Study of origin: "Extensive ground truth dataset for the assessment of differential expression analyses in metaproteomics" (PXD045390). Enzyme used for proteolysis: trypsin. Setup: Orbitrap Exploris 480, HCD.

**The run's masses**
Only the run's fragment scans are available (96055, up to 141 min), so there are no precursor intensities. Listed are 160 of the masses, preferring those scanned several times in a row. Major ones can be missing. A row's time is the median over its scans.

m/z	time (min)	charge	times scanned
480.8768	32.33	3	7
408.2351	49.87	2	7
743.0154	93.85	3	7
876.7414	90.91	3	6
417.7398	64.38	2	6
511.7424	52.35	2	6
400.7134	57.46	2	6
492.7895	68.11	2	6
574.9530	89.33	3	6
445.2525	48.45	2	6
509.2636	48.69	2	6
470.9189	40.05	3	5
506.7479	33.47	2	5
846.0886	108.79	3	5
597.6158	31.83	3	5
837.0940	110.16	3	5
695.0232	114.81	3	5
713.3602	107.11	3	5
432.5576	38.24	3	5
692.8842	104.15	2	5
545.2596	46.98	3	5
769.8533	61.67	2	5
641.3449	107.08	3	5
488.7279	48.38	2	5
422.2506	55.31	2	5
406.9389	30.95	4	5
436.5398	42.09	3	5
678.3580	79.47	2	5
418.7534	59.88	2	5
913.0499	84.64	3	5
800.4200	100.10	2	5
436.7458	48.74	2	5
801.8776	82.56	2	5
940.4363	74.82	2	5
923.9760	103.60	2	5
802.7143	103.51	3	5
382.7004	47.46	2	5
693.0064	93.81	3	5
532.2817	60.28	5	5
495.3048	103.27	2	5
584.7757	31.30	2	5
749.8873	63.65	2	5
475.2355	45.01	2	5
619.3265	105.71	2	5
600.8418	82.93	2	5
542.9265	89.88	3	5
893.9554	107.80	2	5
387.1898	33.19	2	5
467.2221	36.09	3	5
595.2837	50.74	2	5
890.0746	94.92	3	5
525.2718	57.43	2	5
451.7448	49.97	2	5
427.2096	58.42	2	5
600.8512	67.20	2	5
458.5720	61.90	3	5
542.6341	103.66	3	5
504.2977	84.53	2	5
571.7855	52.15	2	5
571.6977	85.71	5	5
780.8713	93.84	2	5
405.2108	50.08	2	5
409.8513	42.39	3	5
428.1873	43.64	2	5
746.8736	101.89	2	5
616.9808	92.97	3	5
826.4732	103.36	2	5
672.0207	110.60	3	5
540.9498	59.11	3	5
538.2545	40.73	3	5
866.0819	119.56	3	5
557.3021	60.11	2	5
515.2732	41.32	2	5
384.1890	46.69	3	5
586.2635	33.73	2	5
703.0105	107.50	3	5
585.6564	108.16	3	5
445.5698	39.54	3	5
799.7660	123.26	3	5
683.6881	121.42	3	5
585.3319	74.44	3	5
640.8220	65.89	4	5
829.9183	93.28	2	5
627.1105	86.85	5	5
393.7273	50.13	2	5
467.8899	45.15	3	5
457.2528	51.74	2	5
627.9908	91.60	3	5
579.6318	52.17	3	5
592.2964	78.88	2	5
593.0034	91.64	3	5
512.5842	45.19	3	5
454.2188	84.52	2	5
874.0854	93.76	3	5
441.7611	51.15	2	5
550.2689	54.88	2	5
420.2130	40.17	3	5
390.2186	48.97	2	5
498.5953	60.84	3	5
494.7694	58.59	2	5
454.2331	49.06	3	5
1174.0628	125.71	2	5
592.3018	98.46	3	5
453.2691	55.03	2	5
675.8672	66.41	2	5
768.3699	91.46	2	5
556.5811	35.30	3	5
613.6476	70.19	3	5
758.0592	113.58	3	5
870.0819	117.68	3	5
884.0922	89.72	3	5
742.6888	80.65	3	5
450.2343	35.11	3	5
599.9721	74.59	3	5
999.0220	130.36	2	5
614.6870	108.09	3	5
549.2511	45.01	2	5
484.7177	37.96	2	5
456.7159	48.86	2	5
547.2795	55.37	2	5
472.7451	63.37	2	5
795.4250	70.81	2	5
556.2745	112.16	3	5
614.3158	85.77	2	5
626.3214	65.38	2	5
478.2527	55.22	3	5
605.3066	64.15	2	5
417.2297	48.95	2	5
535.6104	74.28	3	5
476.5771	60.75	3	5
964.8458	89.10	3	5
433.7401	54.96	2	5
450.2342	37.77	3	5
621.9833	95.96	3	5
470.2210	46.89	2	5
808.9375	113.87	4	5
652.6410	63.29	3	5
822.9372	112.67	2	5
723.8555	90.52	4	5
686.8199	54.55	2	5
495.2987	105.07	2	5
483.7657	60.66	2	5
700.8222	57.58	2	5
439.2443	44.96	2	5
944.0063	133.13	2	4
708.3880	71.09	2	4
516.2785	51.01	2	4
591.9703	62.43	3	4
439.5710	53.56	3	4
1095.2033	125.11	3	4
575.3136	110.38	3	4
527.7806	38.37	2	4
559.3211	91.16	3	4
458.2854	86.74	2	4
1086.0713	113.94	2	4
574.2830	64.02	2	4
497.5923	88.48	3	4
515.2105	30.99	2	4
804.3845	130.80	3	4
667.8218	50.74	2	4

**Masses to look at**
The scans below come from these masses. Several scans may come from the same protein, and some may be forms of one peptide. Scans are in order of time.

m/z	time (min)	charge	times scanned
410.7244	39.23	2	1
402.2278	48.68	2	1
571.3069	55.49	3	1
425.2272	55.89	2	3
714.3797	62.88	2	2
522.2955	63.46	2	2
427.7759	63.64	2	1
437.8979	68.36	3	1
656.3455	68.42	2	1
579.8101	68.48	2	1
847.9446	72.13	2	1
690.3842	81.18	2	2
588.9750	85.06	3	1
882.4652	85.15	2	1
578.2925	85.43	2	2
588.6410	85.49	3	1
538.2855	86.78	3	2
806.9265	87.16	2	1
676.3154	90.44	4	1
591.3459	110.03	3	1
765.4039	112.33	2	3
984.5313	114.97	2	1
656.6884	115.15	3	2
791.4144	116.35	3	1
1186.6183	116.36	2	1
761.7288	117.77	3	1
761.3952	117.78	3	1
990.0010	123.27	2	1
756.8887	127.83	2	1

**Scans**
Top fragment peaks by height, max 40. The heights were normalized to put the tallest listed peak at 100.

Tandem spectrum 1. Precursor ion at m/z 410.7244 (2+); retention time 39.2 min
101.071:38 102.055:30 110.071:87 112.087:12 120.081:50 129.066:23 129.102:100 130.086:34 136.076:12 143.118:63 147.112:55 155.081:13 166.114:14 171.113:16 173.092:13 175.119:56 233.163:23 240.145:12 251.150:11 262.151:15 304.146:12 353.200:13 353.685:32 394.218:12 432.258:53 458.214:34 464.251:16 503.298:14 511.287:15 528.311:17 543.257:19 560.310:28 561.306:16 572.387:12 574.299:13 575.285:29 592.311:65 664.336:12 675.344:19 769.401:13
Peak identities:
129.10: y_1-18
592.31: y_5
147.11: y_1
101.07: immonium Q
130.09: y_1-17
575.29: y_5-17
528.31: y_5-64
464.25: y_4
353.20: y_6^2
Sequence: GGIQM[Oxidation]AVK selected as M+1
Match probability: 70%
Not ruled out: GGIQMSVK selected as M+1 30%
Protein: Multifunctional fusion protein (secD, Q1MLH9, Rhizobium johnstonii), if the peptide is right

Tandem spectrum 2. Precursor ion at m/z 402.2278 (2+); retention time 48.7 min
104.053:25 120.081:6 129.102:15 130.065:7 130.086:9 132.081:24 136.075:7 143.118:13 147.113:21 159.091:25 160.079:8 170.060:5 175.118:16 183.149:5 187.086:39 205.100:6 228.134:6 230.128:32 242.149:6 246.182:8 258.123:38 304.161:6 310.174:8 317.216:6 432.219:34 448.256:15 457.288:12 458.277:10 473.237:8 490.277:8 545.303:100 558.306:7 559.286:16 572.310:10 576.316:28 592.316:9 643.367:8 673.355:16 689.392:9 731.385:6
Peak identities:
576.32: y_5
104.05: immonium M
147.11: y_1
559.29: y_5-17
448.26: y_4
129.10: y_1-18
130.09: y_1-17
689.39: y_6
246.18: y_2
317.22: y_3
228.13: b_3
Sequence: GGIQMAVK
Match probability: 99%
Not ruled out: none close
Protein: Multifunctional fusion protein (secD, Q1MLH9, Rhizobium johnstonii)

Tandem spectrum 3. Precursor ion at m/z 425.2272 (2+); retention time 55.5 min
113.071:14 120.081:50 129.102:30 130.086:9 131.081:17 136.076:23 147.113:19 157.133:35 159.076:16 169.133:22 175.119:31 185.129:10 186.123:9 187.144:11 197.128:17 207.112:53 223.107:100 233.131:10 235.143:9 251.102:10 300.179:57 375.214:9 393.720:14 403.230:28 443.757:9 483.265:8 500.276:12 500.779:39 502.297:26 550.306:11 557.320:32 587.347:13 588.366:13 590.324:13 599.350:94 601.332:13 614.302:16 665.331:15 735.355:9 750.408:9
Peak identities:
223.11: a_2
599.35: y_5
300.18: y_5^2
175.12: y_1
403.23: y_3
502.30: y_4
136.08: immonium Y
251.10: b_2
Sequence: SYPVLDR
Match probability: 55%
Not ruled out: none close
Protein: Multifunctional fusion protein (secD, Q1MLH9, Rhizobium johnstonii), if the peptide is right

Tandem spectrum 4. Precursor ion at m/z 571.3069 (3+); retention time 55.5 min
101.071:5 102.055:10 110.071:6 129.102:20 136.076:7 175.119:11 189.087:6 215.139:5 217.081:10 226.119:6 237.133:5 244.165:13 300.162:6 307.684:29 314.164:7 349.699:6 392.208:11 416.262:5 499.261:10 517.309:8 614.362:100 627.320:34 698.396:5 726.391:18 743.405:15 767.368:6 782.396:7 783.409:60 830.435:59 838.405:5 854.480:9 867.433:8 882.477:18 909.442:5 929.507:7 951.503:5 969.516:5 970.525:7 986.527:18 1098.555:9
Peak identities:
614.36: y_5
783.41: b_7
830.44: y_7
627.32: b_5
307.68: y_5^2
726.39: b_6
986.53: y_9
882.48: b_8
743.41: y_6
392.21: b_7^2
175.12: y_1
499.26: b_4
217.08: internal-SE
102.06: immonium E
854.48: a_8
1098.56: b_10
517.31: y_4
314.16: b_5^2
929.51: y_8
189.09: internal-SE-28
698.40: a_6
101.07: a_1
951.50: b_9-18
416.26: y_3
969.52: b_9
215.14: internal-TI
Sequence: QRVDQVGVSEPTIQR
Match probability: 99%
Not ruled out: none close
Protein: Multifunctional fusion protein (secD, Q1MLH9, Rhizobium johnstonii)

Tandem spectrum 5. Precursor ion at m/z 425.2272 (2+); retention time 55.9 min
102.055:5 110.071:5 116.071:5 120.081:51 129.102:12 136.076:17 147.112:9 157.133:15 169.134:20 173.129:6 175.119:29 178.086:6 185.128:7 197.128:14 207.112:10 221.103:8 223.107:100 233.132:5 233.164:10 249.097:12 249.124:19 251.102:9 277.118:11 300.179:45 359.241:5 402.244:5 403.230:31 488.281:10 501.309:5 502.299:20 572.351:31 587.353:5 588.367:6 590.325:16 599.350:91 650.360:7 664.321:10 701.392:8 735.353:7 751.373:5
Peak identities:
223.11: a_2
599.35: y_5
300.18: y_5^2
403.23: y_3
175.12: y_1
502.30: y_4
169.13: internal-PV-28
136.08: immonium Y
197.13: internal-PV
251.10: b_2
Sequence: SYPVLDR
Match probability: 60%
Not ruled out: none close
Protein: Multifunctional fusion protein (secD, Q1MLH9, Rhizobium johnstonii), if the peptide is right

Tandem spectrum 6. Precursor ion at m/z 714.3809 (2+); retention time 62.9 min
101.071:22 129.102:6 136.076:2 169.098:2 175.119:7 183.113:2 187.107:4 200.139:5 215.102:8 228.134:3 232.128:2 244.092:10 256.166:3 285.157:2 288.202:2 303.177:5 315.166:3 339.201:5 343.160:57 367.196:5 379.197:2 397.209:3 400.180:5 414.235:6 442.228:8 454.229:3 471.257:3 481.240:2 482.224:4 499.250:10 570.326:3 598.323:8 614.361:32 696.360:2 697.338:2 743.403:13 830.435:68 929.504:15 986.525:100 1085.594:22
Compared with scan 4, the neutral mass is about 284.15 Da lighter. Shared peaks include scan 4's y_1, y_5, y_6, y_7, y_8 and y_9. Shifted by that mass: that scan's b_5 to 343.16 (b_3 here), b_6 to 442.23 (b_4 here), b_7 to 499.25 (b_5 here), b_8 to 598.32 (b_6 here).
Peak identities:
986.53: y_9
830.44: y_7
343.16: b_3
614.36: y_5
1085.59: y_10
101.07: immonium Q
929.50: y_8
743.40: y_6
499.25: b_5
244.09: internal-DQ
215.10: b_2
598.32: b_6
442.23: b_4
175.12: y_1
414.24: a_4
400.18: internal-DQVG
200.14: internal-QV-28
303.18: y_2
482.22: b_5-17
187.11: a_2
228.13: internal-QV
315.17: a_3
256.17: internal-VGV
570.33: a_6
471.26: a_5
481.24: b_5-18
285.16: internal-QVG
Sequence: VDQVGVSEPTIQR
Match probability: 99%
Not ruled out: none close
Protein: Multifunctional fusion protein (secD, Q1MLH9, Rhizobium johnstonii)

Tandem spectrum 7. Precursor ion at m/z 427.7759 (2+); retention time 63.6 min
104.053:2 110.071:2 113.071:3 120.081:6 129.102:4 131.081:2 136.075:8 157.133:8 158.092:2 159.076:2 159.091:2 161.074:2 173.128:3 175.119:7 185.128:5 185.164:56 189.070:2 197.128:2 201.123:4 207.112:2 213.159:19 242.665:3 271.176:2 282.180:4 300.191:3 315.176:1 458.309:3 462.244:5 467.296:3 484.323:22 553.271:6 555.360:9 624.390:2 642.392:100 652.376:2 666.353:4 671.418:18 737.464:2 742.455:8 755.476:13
Peak identities:
642.39: y_6
185.16: a_2
484.32: y_4
213.16: b_2
755.48: y_7
555.36: y_5
175.12: y_1
282.18: b_3-18
201.12: internal-LS
242.67: y_4^2
467.30: y_4-17
300.19: b_3
173.13: internal-LS-28
271.18: y_2-17
737.46: y_7-18
131.08: internal-SA-28
197.13: internal-PV
158.09: y_1-17
159.08: internal-SA
Sequence: VLSAPVIR
Match probability: 99%
Not ruled out: none close
Protein: Multifunctional fusion protein (secD, Q1MLH9, Rhizobium johnstonii)

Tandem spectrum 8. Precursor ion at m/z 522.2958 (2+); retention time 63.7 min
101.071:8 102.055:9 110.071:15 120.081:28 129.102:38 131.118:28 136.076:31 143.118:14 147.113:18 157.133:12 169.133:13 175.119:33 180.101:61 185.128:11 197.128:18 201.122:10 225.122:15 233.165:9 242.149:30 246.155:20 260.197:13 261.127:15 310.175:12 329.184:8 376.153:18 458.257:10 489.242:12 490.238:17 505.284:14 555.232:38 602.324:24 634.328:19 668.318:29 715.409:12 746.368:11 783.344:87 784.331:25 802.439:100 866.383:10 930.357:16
Peak identities:
802.44: y_7
175.12: y_1
242.15: b_2
602.32: y_5
246.16: y_2
225.12: b_2-17
715.41: y_6
489.24: y_4
329.18: b_3
101.07: immonium Q
Sequence: LQSLLQDAR
Match probability: 99%
Not ruled out: none close
Protein: Multifunctional fusion protein (secD, Q1MLH9, Rhizobium johnstonii)
Probable second peptide in the scan: LM[Oxidation]DIGC[Carbamidomethyl]YR, 2+, precursor 522.24. Ions: b_2 261.13, b_3 376.15, y_4 555.23, y_5 668.32, y_6 783.34

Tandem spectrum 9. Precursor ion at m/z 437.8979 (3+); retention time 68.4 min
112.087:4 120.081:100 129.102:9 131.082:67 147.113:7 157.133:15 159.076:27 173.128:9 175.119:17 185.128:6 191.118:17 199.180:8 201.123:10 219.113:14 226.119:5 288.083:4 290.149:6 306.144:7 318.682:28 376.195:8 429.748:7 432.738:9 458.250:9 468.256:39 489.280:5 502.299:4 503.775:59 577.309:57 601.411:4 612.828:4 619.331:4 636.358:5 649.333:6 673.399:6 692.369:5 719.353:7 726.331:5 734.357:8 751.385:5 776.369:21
Peak identities:
120.08: immonium F
131.08: a_2
503.78: y_9^2
577.31: y_10^2
468.26: y_8^2
318.68: y_5^2
159.08: b_2
191.12: internal-AF-28
175.12: y_1
157.13: internal-AI-28
219.11: internal-AF
432.74: y_7^2
376.20: y_6^2
734.36: y_6-17
306.14: b_3
290.15: internal-AFA
185.13: internal-AI
636.36: y_5
751.39: y_6
619.33: y_5-17
612.83: y_11^2
112.09: immonium R-17
Sequence: SAFAAIDTGFRR
Match probability: 99%
Not ruled out: none close
Protein: Multifunctional fusion protein (secD, Q1MLH9, Rhizobium johnstonii)

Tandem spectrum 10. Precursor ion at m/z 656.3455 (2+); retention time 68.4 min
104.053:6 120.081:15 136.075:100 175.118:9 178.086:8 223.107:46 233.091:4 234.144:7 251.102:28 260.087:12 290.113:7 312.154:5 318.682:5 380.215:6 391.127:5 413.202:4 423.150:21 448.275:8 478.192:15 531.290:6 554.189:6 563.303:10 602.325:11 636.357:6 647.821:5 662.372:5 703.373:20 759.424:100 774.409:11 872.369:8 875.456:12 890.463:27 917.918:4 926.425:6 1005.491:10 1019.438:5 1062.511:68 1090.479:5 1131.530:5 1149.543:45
Peak identities:
120.08: immonium F
175.12: y_1
636.36: y_5
647.82: precursor-17^2
Sequence: SAFAAIDTGFRR
Match probability: 60%
Not ruled out: none close
Protein: Multifunctional fusion protein (secD, Q1MLH9, Rhizobium johnstonii), if the peptide is right
Probable second peptide in the scan: YSGDMPVDTLSK, 2+, precursor 656.81. Ions: y_2 234.14, b_2 251.10, b_4 423.15, y_4 448.28, b_5 554.19, y_5 563.30, y_6 662.37, y_7 759.42, y_8 890.46, y_9 1005.49, y_10 1062.51, y_11 1149.54

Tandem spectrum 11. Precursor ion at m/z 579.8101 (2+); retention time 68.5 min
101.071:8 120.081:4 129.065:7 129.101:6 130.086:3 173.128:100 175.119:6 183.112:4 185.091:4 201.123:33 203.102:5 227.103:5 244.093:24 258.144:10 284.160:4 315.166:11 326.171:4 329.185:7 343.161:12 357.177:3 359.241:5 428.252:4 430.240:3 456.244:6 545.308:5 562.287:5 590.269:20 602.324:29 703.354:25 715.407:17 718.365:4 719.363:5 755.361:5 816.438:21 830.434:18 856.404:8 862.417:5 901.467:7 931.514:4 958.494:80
Peak identities:
173.13: a_2
958.49: y_10
201.12: b_2
602.32: y_6
244.09: internal-GAD
830.43: y_8
715.41: y_7
343.16: internal-VGAD
258.14: b_3
101.07: internal-GA-28
901.47: y_9
329.19: b_4
129.07: internal-GA
175.12: y_1
359.24: y_3
545.31: y_5
183.11: b_2-18
357.18: internal-GADL
Sequence: TVGADLGADAIR
Match probability: 99%
Not ruled out: none close
Protein: Multifunctional fusion protein (secD, Q1MLH9, Rhizobium johnstonii)

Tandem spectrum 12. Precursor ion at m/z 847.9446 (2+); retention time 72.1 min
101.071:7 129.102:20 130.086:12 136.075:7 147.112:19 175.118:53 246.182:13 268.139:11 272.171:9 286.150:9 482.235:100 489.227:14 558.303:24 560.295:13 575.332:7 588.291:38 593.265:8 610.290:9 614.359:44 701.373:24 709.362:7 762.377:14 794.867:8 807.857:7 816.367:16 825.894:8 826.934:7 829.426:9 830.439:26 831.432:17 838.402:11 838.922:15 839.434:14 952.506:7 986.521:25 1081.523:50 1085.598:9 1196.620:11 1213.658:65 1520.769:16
Compared with scan 4, the neutral mass is about 17.02 Da lighter. Recurring here: that scan's y_1, y_5, y_7 and y_9. Shifted by that mass: that scan's b_4 to 482.24, b_5 to 610.29, b_6 to 709.36, b_10 to 1081.52.
Peak identities:
482.24: b_4
1213.66: y_11
175.12: y_1
1081.52: b_10
614.36: y_5
830.44: y_7
986.52: y_9
1520.77: b_14
839.43: precursor-17^2
268.14: b_2
1196.62: y_11-17
610.29: b_5
1085.60: y_10
286.15: y_2-17
593.27: b_5-17
101.07: immonium Q
709.36: b_6
Sequence: [Gln->pyro-Glu]-QRVDQVGVSEPTIQR
Match probability: 99%
Not ruled out: none close
Protein: Multifunctional fusion protein (secD, Q1MLH9, Rhizobium johnstonii)

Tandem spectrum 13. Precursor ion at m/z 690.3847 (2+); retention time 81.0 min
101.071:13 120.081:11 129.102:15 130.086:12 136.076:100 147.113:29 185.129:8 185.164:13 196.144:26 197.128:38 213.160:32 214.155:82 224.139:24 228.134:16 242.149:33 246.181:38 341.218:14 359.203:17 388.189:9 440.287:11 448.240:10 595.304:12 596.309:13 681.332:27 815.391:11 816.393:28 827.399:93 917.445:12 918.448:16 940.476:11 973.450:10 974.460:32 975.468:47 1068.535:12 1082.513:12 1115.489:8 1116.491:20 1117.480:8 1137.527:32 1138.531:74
Peak identities:
827.40: y_8
213.16: b_2
359.20: y_3
185.16: a_2
101.07: immonium Q
1068.54: y_10
440.29: b_4
940.48: y_9
Sequence: VLVQLPGAQDPSR
Match probability: 90%
Not ruled out: none close
Protein: Multifunctional fusion protein (secD, Q1MLH9, Rhizobium johnstonii)

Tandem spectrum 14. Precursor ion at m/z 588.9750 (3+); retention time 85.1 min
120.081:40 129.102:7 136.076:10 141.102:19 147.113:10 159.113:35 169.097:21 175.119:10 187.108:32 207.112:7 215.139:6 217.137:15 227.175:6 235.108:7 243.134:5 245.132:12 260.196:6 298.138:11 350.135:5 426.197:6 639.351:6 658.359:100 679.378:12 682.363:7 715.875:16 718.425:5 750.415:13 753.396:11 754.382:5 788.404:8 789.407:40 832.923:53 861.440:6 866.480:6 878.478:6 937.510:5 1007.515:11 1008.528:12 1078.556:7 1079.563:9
Peak identities:
658.36: y_11^2
832.92: y_14^2
120.08: immonium F
789.41: y_13^2
159.11: a_2
187.11: b_2
169.10: b_2-18
715.88: y_12^2
175.12: y_1
207.11: internal-SF-28
235.11: internal-SF
350.14: internal-SFD
718.43: y_6
Sequence: VSFDPNTREPIVSFR selected as M+1
Match probability: 90%
Not ruled out: none close
Protein: Multifunctional fusion protein (secD, Q1MLH9, Rhizobium johnstonii)

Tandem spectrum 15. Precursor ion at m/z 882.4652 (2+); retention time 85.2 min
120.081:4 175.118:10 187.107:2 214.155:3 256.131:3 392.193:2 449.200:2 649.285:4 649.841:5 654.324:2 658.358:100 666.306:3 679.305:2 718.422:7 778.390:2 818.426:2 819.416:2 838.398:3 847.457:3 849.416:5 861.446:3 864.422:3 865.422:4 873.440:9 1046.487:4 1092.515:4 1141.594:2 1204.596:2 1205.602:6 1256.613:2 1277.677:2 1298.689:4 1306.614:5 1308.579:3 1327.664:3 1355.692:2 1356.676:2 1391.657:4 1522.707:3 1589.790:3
Peak identities:
658.36: y_11^2
175.12: y_1
718.42: y_6
649.84: y_11-17^2
1298.69: y_11-17
120.08: immonium F
1046.49: b_9
1589.79: b_14
847.46: y_7
449.20: b_4
1256.61: b_11
187.11: b_2
392.19: y_3-17
1355.69: b_12
Sequence: VSFDPNTREPIVSFR
Match probability: 90%
Not ruled out: none close
Protein: Multifunctional fusion protein (secD, Q1MLH9, Rhizobium johnstonii)

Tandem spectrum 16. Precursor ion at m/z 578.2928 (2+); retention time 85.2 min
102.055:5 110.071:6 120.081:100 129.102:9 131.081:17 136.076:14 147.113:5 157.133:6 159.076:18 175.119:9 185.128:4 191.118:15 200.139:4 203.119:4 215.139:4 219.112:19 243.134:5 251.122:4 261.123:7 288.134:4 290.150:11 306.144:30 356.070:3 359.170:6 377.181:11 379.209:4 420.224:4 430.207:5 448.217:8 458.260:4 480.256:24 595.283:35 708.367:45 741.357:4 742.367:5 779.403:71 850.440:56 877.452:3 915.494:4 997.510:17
Compared with scan 9, this peptide measures about 156.10 Da lighter. Recurring here: scan 9's b_2, b_3 and y_1. Shifted by that mass: scan 9's y_5 to 480.26 (y_4 here), y_6 to 595.28 (y_5 here).
Peak identities:
120.08: immonium F
779.40: y_7
850.44: y_8
708.37: y_6
595.28: y_5
306.14: b_3
480.26: y_4
219.11: internal-AF
159.08: b_2
131.08: a_2
997.51: y_9
191.12: internal-AF-28
377.18: b_4
290.15: internal-AFA
175.12: y_1
448.22: b_5
157.13: internal-AI-28
359.17: b_4-18
430.21: b_5-18
288.13: b_3-18
185.13: internal-AI
420.22: a_5
379.21: y_3
Sequence: SAFAAIDTGFR
Match probability: 99%
Not ruled out: none close
Protein: Multifunctional fusion protein (secD, Q1MLH9, Rhizobium johnstonii)

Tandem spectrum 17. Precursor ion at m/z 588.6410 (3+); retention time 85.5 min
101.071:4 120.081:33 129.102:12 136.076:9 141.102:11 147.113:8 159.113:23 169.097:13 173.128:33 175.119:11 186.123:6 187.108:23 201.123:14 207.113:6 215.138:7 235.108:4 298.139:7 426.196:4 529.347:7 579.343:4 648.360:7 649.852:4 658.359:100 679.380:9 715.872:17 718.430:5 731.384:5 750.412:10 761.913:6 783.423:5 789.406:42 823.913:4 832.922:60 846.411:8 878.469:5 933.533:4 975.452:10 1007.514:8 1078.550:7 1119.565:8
The same neutral mass as scan 15, in a different charge state and at about the same time. Shared peaks include that scan's b_2, y_1, y_6 and y_11^2.
Peak identities:
658.36: y_11^2
832.92: y_14^2
789.41: y_13^2
120.08: immonium F
187.11: b_2
159.11: a_2
715.87: y_12^2
169.10: b_2-18
175.12: y_1
207.11: internal-SF-28
718.43: y_6
235.11: internal-SF
649.85: y_11-17^2
823.91: y_14-18^2
Sequence: VSFDPNTREPIVSFR
Match probability: 90%
Not ruled out: none close
Protein: Multifunctional fusion protein (secD, Q1MLH9, Rhizobium johnstonii)

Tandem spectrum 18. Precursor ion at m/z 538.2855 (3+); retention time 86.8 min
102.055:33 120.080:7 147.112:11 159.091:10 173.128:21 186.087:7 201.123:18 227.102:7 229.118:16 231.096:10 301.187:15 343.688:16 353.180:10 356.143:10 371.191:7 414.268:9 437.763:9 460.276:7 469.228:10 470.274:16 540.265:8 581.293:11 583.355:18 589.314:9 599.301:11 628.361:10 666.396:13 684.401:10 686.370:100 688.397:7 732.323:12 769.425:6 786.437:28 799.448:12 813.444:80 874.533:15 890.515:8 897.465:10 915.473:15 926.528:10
Peak identities:
102.06: immonium E
786.44: y_8
201.12: a_2
229.12: b_2
915.47: y_9
301.19: y_3
147.11: y_1
581.29: b_6-18
599.30: b_6
897.47: y_9-18
628.36: y_6
414.27: y_4
371.19: internal-PTAT
Sequence: IDPTATVEGTDVIGPK
Match probability: 99%
Not ruled out: none close
Protein: Multifunctional fusion protein (secD, Q1MLH9, Rhizobium johnstonii)
Probable second peptide in the scan: AREILTELPEELAK, 3+, precursor 537.97. Ions: y_4 460.28, b_4 470.27, b_5 583.36, y_5 589.31, b_6 684.40, y_6 686.37, b_7 813.44, b_8 926.53

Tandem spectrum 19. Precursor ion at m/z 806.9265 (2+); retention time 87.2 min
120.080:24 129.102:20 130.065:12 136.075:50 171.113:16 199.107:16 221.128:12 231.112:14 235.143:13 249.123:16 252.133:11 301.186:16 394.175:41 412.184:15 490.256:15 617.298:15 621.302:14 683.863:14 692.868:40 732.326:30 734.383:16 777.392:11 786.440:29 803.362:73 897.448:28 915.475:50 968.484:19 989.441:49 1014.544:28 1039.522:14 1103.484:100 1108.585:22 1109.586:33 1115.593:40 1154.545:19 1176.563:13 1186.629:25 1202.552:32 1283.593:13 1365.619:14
The same neutral mass as scan 18, in a different charge state and at about the same time. The peaks in common include scan 18's y_3, y_8 and y_9.
Peak identities:
915.48: y_9
1115.59: y_11
692.87: y_14^2
786.44: y_8
1014.54: y_10
1186.63: y_12
129.10: y_1-18
301.19: y_3
683.86: y_14-18^2
Sequence: IDPTATVEGTDVIGPK
Match probability: 90%
Not ruled out: none close
Protein: Multifunctional fusion protein (secD, Q1MLH9, Rhizobium johnstonii)
Probable second peptide in the scan: FTYVNWADDNNVR, 2+, precursor 807.37. Ions: b_2 249.12, b_3 412.18, y_5 617.30, y_6 732.33, y_7 803.36, y_8 989.44, y_9 1103.48, y_10 1202.55, y_11 1365.62

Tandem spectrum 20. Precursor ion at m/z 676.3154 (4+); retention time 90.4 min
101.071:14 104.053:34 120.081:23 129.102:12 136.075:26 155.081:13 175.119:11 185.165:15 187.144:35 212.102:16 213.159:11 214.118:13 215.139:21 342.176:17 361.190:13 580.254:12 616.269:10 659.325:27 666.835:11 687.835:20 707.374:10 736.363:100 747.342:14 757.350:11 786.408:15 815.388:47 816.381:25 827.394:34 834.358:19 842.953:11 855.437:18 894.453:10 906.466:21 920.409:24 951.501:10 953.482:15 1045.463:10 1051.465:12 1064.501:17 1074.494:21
Peak identities:
736.36: y_14^2
815.39: y_7-17
104.05: immonium M
659.33: y_12^2
120.08: immonium F
687.84: y_13^2
834.36: b_7
1064.50: y_9
212.10: internal-PN
155.08: internal-PG
175.12: y_1
616.27: b_11^2
1045.46: b_9
Sequence: MSFHMLSPNN[Deamidated]APGPGVTMLKDDEGR
Match probability: 40%
Not ruled out: MSFHMLSPNNAPGPGVTMLKDDEGR selected as M+1 30%; MSFHMLSPN[Deamidated]NAPGPGVTMLKDDEGR 15%
Protein: Multifunctional fusion protein (secD, Q1MLH9, Rhizobium johnstonii), if the peptide is right

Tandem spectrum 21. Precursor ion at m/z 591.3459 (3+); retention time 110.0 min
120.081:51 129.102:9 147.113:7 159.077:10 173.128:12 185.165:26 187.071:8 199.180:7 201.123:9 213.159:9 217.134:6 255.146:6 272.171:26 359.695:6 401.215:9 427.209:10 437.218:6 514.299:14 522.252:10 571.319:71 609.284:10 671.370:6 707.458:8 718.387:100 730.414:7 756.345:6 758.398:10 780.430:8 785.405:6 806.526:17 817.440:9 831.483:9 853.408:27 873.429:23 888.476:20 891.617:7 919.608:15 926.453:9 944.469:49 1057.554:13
Peak identities:
120.08: immonium F
853.41: y_7
185.17: a_2
806.53: b_7
919.61: b_8
522.25: y_4
609.28: y_5
427.21: y_7^2
129.10: y_1-18
213.16: b_2
780.43: y_13^2
147.11: y_1
891.62: a_8
756.35: y_6
Sequence: VLNIRPLIPFSPYDK
Match probability: 90%
Not ruled out: none close
Protein: Multifunctional fusion protein (secD, Q1MLH9, Rhizobium johnstonii)
Probable second peptide in the scan: DAGKVSLSDAIFGLEPR, 3+, precursor 592.32. Ions: b_2 187.07, y_2 272.17, y_3 401.22, y_4 514.30, y_5 571.32, b_7 671.37, y_6 718.39, b_8 758.40, b_9 873.43, b_10 944.47, b_11 1057.55

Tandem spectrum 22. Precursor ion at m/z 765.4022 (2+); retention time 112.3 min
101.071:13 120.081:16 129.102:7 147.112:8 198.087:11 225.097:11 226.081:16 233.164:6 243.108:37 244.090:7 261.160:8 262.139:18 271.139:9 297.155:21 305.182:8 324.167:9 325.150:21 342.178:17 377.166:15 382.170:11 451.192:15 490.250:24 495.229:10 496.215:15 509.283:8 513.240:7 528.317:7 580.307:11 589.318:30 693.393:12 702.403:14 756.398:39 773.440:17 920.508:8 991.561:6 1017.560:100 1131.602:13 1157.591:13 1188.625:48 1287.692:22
Peak identities:
1017.56: y_9
1188.63: y_11
756.40: precursor-18^2
243.11: b_2
589.32: y_5
490.25: y_4
1287.69: y_12
325.15: b_3-17
262.14: y_2
773.44: y_7
342.18: b_3
226.08: b_2-17
120.08: immonium F
496.22: b_5-17
377.17: y_3
702.40: y_6
101.07: a_1
1131.60: y_10
225.10: b_2-18
382.17: b_4-17
495.23: b_5-18
324.17: b_3-18
271.14: internal-NVG
509.28: y_9^2
147.11: y_1
920.51: y_8
528.32: internal-PFAIV
129.10: y_1-18
513.24: b_5
Sequence: QNVGNPFAIVLDDK
Match probability: 99%
Not ruled out: none close
Protein: Multifunctional fusion protein (secD, Q1MLH9, Rhizobium johnstonii)

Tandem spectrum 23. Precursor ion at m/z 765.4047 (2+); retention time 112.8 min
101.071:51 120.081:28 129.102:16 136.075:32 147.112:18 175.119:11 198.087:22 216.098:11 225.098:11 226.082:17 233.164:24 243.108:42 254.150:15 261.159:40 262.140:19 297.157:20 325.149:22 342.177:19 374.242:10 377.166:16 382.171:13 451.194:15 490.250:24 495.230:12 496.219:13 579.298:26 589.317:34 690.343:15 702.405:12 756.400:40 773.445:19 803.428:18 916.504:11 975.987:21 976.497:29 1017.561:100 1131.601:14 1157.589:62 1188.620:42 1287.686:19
Same precursor as scan 22 and at about the same time. Recurring here: that scan's y_4, y_5, y_6, y_7, y_9, y_10, y_11 and y_12.
Peak identities:
1017.56: y_9
101.07: a_1
1188.62: y_11
243.11: b_2
756.40: precursor-18^2
589.32: y_5
120.08: immonium F
490.25: y_4
325.15: b_3-17
262.14: y_2
1287.69: y_12
773.45: y_7
342.18: b_3
147.11: y_1
226.08: b_2-17
129.10: y_1-18
377.17: y_3
1131.60: y_10
496.22: b_5-17
382.17: b_4-17
702.41: y_6
495.23: b_5-18
225.10: b_2-18
Sequence: QNVGNPFAIVLDDK
Match probability: 99%
Not ruled out: none close
Protein: Multifunctional fusion protein (secD, Q1MLH9, Rhizobium johnstonii)

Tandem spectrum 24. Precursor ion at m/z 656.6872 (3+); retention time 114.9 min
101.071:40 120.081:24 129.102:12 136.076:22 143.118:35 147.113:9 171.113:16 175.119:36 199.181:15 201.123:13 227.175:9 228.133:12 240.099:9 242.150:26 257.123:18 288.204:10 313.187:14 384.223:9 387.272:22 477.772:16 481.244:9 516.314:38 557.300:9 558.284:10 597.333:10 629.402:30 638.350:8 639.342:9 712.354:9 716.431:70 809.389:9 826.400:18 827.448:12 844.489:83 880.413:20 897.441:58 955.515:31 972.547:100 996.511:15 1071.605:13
Peak identities:
972.55: y_8
844.49: y_7
716.43: y_6
897.44: b_10
101.07: a_2
516.31: y_4
175.12: y_1
143.12: internal-GI-28
955.52: y_8-17
629.40: y_5
242.15: b_3
387.27: y_3
880.41: b_10-17
826.40: b_9
257.12: internal-QQ
477.77: y_8-18^2
171.11: internal-GI
996.51: b_11
313.19: b_4
201.12: internal-SL
1071.61: y_9
228.13: internal-VQ
597.33: b_7
288.20: y_2
384.22: b_5
481.24: b_6-17
Sequence: AGIAANVDNAVQQSLEVIR
Match probability: 99%
Not ruled out: none close
Protein: Multifunctional fusion protein (secD, Q1MLH9, Rhizobium johnstonii)

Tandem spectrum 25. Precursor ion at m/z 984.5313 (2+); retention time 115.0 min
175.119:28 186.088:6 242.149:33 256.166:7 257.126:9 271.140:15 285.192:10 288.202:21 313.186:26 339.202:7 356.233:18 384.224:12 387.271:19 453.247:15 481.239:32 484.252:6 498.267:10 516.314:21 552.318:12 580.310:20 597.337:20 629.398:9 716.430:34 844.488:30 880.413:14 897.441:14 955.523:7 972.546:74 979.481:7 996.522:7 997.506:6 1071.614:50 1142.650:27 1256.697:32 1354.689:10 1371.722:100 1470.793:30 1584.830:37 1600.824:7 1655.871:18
The same neutral mass as scan 24, in a different charge state and at about the same time. Shared peaks include that scan's y_2, y_3, y_4, y_5, y_6, y_7, y_8 and y_9.
Peak identities:
1371.72: y_12
972.55: y_8
1071.61: y_9
1584.83: y_14
716.43: y_6
242.15: b_3
481.24: b_6-17
1256.70: y_11
844.49: y_7
1470.79: y_13
175.12: y_1
1142.65: y_10
313.19: b_4
516.31: y_4
288.20: y_2
580.31: b_7-17
597.34: b_7
387.27: y_3
1655.87: y_15
880.41: b_10-17
897.44: b_10
384.22: b_5
285.19: a_4
498.27: b_6
1354.69: y_12-17
257.13: internal-QQ
629.40: y_5
256.17: internal-IAA
955.52: y_8-17
979.48: b_11-17
186.09: internal-AN
Sequence: AGIAANVDNAVQQSLEVIR
Match probability: 99%
Not ruled out: none close
Protein: Multifunctional fusion protein (secD, Q1MLH9, Rhizobium johnstonii)

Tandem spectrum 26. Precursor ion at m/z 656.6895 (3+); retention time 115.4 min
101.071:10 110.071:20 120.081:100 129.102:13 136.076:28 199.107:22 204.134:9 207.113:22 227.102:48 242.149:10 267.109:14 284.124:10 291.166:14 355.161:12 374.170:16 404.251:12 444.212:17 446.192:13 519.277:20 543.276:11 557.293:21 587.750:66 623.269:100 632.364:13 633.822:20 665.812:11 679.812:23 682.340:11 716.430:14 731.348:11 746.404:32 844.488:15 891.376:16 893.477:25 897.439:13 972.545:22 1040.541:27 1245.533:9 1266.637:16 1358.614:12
The same neutral mass as scan 25, in a different charge state and at about the same time. Shared peaks include scan 25's b_3, b_10, y_6, y_7 and y_8.
Peak identities:
972.55: y_8
844.49: y_7
716.43: y_6
897.44: b_10
101.07: a_2
242.15: b_3
Sequence: AGIAANVDNAVQQSLEVIR
Match probability: 90%
Not ruled out: none close
Protein: Multifunctional fusion protein (secD, Q1MLH9, Rhizobium johnstonii)
Probable second peptide in the scan: HEVEVHC[Carbamidomethyl]PADAIPEFFNIDLSGK, 4+, precursor 656.82. Ions: y_2 204.13, b_2 267.11, y_3 291.17, y_4 404.25, y_5 519.28, y_6 632.36, b_6 731.35, y_7 746.40, b_7 891.38, y_9 1040.54, b_11 1245.53, y_11 1266.64, b_12 1358.61

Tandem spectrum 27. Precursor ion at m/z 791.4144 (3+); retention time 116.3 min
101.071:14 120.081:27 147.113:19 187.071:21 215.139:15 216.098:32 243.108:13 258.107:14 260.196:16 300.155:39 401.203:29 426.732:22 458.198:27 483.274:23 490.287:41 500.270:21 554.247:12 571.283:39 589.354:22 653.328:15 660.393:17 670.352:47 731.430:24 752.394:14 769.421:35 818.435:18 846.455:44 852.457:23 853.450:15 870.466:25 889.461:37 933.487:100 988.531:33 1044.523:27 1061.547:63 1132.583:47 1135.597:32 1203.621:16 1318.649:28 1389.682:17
Peak identities:
933.49: y_9
1061.55: y_10
1132.58: y_11
670.35: b_6
846.46: y_8
490.29: y_4
571.28: b_5
300.16: internal-LAD
769.42: b_7
216.10: b_2
401.20: internal-TLAD
1318.65: y_13
458.20: b_4
1044.52: y_10-17
870.47: b_8
731.43: y_7
852.46: b_8-18
589.35: y_5
187.07: internal-AD
147.11: y_1
1389.68: y_14
660.39: y_6
1203.62: y_12
260.20: y_2
653.33: b_6-17
215.14: internal-TL
101.07: immonium Q
258.11: internal-ADA
752.39: b_7-17
243.11: internal-QN
Sequence: SQNQIVVTLADAAQSDAAVTELK
Match probability: 99%
Not ruled out: none close
Protein: Multifunctional fusion protein (secD, Q1MLH9, Rhizobium johnstonii)

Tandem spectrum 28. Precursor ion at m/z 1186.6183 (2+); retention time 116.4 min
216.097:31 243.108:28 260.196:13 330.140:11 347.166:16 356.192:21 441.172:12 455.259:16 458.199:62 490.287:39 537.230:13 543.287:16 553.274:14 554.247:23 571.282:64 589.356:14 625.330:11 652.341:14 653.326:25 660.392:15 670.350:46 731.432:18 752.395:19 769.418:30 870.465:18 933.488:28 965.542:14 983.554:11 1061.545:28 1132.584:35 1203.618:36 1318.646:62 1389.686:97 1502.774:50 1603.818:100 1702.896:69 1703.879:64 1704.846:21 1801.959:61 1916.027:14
The same neutral mass as scan 27, in a different charge state and at about the same time. Recurring here: scan 27's y_6, y_7, y_9, y_10, y_11, y_12, y_13 and y_14.
Peak identities:
1603.82: y_16
1389.69: y_14
1702.90: y_17
571.28: b_5
458.20: b_4
1318.65: y_13
1801.96: y_18
1502.77: y_15
670.35: b_6
490.29: y_4
1203.62: y_12
1132.58: y_11
216.10: b_2
769.42: b_7
933.49: y_9
243.11: internal-QN
1061.55: y_10
653.33: b_6-17
356.19: internal-NQI
752.40: b_7-17
731.43: y_7
870.47: b_8
455.26: internal-NQIV
543.29: a_5
660.39: y_6
589.36: y_5
965.54: b_9-18
553.27: b_5-18
652.34: b_6-18
260.20: y_2
441.17: b_4-17
330.14: b_3
983.55: b_9
Sequence: SQNQIVVTLADAAQSDAAVTELK
Match probability: 99%
Not ruled out: none close
Protein: Multifunctional fusion protein (secD, Q1MLH9, Rhizobium johnstonii)

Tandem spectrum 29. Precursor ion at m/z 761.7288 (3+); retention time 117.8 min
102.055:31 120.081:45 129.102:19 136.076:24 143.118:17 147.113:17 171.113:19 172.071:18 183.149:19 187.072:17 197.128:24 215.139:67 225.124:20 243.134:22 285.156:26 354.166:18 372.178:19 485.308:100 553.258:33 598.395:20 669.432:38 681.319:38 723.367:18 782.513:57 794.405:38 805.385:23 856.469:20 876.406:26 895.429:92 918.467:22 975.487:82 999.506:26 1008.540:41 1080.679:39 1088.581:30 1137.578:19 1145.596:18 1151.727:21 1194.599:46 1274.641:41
Peak identities:
975.49: b_9
1194.60: y_11
120.08: immonium F
1274.64: b_12
1008.54: y_9
794.41: y_7
681.32: y_6
553.26: y_5
102.06: immonium E
1088.58: b_10
805.39: b_7
918.47: b_8
1137.58: y_10
129.10: y_1-18
1145.60: b_11
147.11: y_1
Sequence: FREGLDSLGLGEITLQSFGDK selected as M+1
Match probability: 99%
Not ruled out: none close
Protein: Multifunctional fusion protein (secD, Q1MLH9, Rhizobium johnstonii)

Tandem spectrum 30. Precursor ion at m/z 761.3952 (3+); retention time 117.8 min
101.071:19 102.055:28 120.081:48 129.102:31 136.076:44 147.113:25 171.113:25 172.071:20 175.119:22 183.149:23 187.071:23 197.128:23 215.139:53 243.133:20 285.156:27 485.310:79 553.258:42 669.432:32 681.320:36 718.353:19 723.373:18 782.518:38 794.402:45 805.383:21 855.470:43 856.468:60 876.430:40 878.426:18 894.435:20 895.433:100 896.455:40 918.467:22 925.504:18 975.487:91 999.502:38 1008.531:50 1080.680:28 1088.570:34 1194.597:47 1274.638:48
Peak identities:
975.49: b_9
215.14: internal-IT
1008.53: y_9
1274.64: b_12
120.08: immonium F
1194.60: y_11
794.40: y_7
553.26: y_5
681.32: y_6
1088.57: b_10
129.10: y_1-18
102.06: immonium E
147.11: y_1
171.11: internal-GL
197.13: internal-IT-18
187.07: internal-EG
918.47: b_8
805.38: b_7
243.13: internal-EI
101.07: immonium Q
718.35: b_6
878.43: y_8-17
Sequence: FREGLDSLGLGEITLQSFGDK
Match probability: 99%
Not ruled out: none close
Protein: Multifunctional fusion protein (secD, Q1MLH9, Rhizobium johnstonii)

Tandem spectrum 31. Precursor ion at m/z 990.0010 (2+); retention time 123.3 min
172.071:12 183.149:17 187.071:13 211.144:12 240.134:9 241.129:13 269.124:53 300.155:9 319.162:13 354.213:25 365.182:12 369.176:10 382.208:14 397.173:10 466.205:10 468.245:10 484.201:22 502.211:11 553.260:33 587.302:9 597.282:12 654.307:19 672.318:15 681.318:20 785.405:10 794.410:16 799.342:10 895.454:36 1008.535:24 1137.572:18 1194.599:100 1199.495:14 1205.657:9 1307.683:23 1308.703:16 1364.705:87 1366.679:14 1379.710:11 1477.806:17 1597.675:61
Compared with scan 30, the neutral mass is about 303.18 Da lighter. Shared peaks include scan 30's y_5, y_6, y_7, y_9 and y_11. Shifted by that mass: that scan's b_7 to 502.21 (b_5 here), b_9 to 672.32 (b_7 here), b_10 to 785.41 (b_8 here).
Peak identities:
1194.60: y_11
1364.71: y_13
895.45: y_8
553.26: y_5
1008.54: y_9
1307.68: y_12
484.20: b_5-18
681.32: y_6
654.31: b_7-18
1137.57: y_10
1477.81: y_14
794.41: y_7
672.32: b_7
187.07: b_2
319.16: y_3
597.28: b_6-18
502.21: b_5
397.17: b_4-18
785.41: b_8
300.16: b_3
Sequence: EGLDSLGLGEITLQSFGDK
Match probability: 99%
Not ruled out: none close
Protein: Multifunctional fusion protein (secD, Q1MLH9, Rhizobium johnstonii)

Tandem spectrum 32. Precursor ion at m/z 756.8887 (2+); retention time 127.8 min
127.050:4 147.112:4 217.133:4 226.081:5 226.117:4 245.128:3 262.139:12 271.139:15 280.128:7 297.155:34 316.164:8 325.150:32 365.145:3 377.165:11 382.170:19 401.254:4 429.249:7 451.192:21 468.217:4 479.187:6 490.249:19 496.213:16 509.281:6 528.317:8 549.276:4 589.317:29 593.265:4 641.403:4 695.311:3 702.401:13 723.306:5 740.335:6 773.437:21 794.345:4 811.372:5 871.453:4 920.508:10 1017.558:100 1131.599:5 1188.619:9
Against scan 22, this peptide measures about 17.03 Da lighter. The peaks in common include scan 22's y_5, y_6, y_7, y_8, y_9, y_9^2, y_10 and y_11. Moved by the same mass: that scan's b_2 to 226.08, b_3 to 325.15, b_5 to 496.21.
Peak identities:
1017.56: y_9
297.16: a_3
325.15: b_3
589.32: y_5
773.44: y_7
490.25: y_4
382.17: b_4
496.21: b_5
271.14: internal-NVG
702.40: y_6
262.14: y_2
377.17: y_3
920.51: y_8
1188.62: y_11
316.16: internal-PFA
528.32: internal-PFAIV
429.25: internal-PFAI
740.34: b_7
509.28: y_9^2
479.19: b_5-17
226.08: b_2
723.31: b_7-17
811.37: b_8
1131.60: y_10
217.13: internal-PF-28
641.40: internal-PFAIVL
147.11: y_1
794.35: b_8-17
593.27: b_6
468.22: a_5
365.15: b_4-17
245.13: internal-PF
Sequence: [Gln->pyro-Glu]-QNVGNPFAIVLDDK
Match probability: 99%
Not ruled out: none close
Protein: Multifunctional fusion protein (secD, Q1MLH9, Rhizobium johnstonii)

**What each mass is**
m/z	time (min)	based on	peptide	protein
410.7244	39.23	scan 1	GGIQM[Oxidation]AVK selected as M+1 (uncertain)	secD, if the peptide is right
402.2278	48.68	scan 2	GGIQMAVK	secD
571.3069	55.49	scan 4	QRVDQVGVSEPTIQR	secD
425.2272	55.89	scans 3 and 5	SYPVLDR (uncertain)	secD, if the peptide is right
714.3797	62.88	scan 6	VDQVGVSEPTIQR	secD
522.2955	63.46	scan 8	LQSLLQDAR	secD
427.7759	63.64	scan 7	VLSAPVIR	secD
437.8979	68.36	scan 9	SAFAAIDTGFRR	secD
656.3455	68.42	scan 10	SAFAAIDTGFRR (uncertain)	secD, if the peptide is right
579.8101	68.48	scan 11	TVGADLGADAIR	secD
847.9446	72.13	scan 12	[Gln->pyro-Glu]-QRVDQVGVSEPTIQR	secD
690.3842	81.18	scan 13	VLVQLPGAQDPSR	secD
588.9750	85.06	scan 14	VSFDPNTREPIVSFR selected as M+1	secD
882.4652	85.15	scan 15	VSFDPNTREPIVSFR	secD
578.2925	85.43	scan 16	SAFAAIDTGFR	secD
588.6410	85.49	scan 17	VSFDPNTREPIVSFR	secD
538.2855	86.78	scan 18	IDPTATVEGTDVIGPK	secD
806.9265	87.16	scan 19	IDPTATVEGTDVIGPK	secD
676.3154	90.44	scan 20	MSFHMLSPNN[Deamidated]APGPGVTMLKDDEGR (only a guess)	secD, if the peptide is right
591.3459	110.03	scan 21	VLNIRPLIPFSPYDK	secD
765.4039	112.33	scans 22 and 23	QNVGNPFAIVLDDK	secD
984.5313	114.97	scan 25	AGIAANVDNAVQQSLEVIR	secD
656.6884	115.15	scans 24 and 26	AGIAANVDNAVQQSLEVIR	secD
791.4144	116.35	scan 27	SQNQIVVTLADAAQSDAAVTELK	secD
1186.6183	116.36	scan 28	SQNQIVVTLADAAQSDAAVTELK	secD
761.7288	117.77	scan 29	FREGLDSLGLGEITLQSFGDK selected as M+1	secD
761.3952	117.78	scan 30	FREGLDSLGLGEITLQSFGDK	secD
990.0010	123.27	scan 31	EGLDSLGLGEITLQSFGDK	secD
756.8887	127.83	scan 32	[Gln->pyro-Glu]-QNVGNPFAIVLDDK	secD

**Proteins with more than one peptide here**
- Scans 2, 4, 6, 7, 8, 9, 11, 12, 13, 14, 15, 16, 17, 18, 19, 21, 22, 23, 24, 25, 26, 27, 28, 29, 30, 31 and 32: 17 peptides of Multifunctional fusion protein (secD, Q1MLH9, Rhizobium johnstonii). These scans cover residues 70-78, 94-116, 149-182, 188-200, 255-269, 284-305, 347-358, 443-454, 518-532, 571-578, 588-608 and 639-654 of its 853 residues. Scans 1, 3, 5, 10 and 20 may belong here too.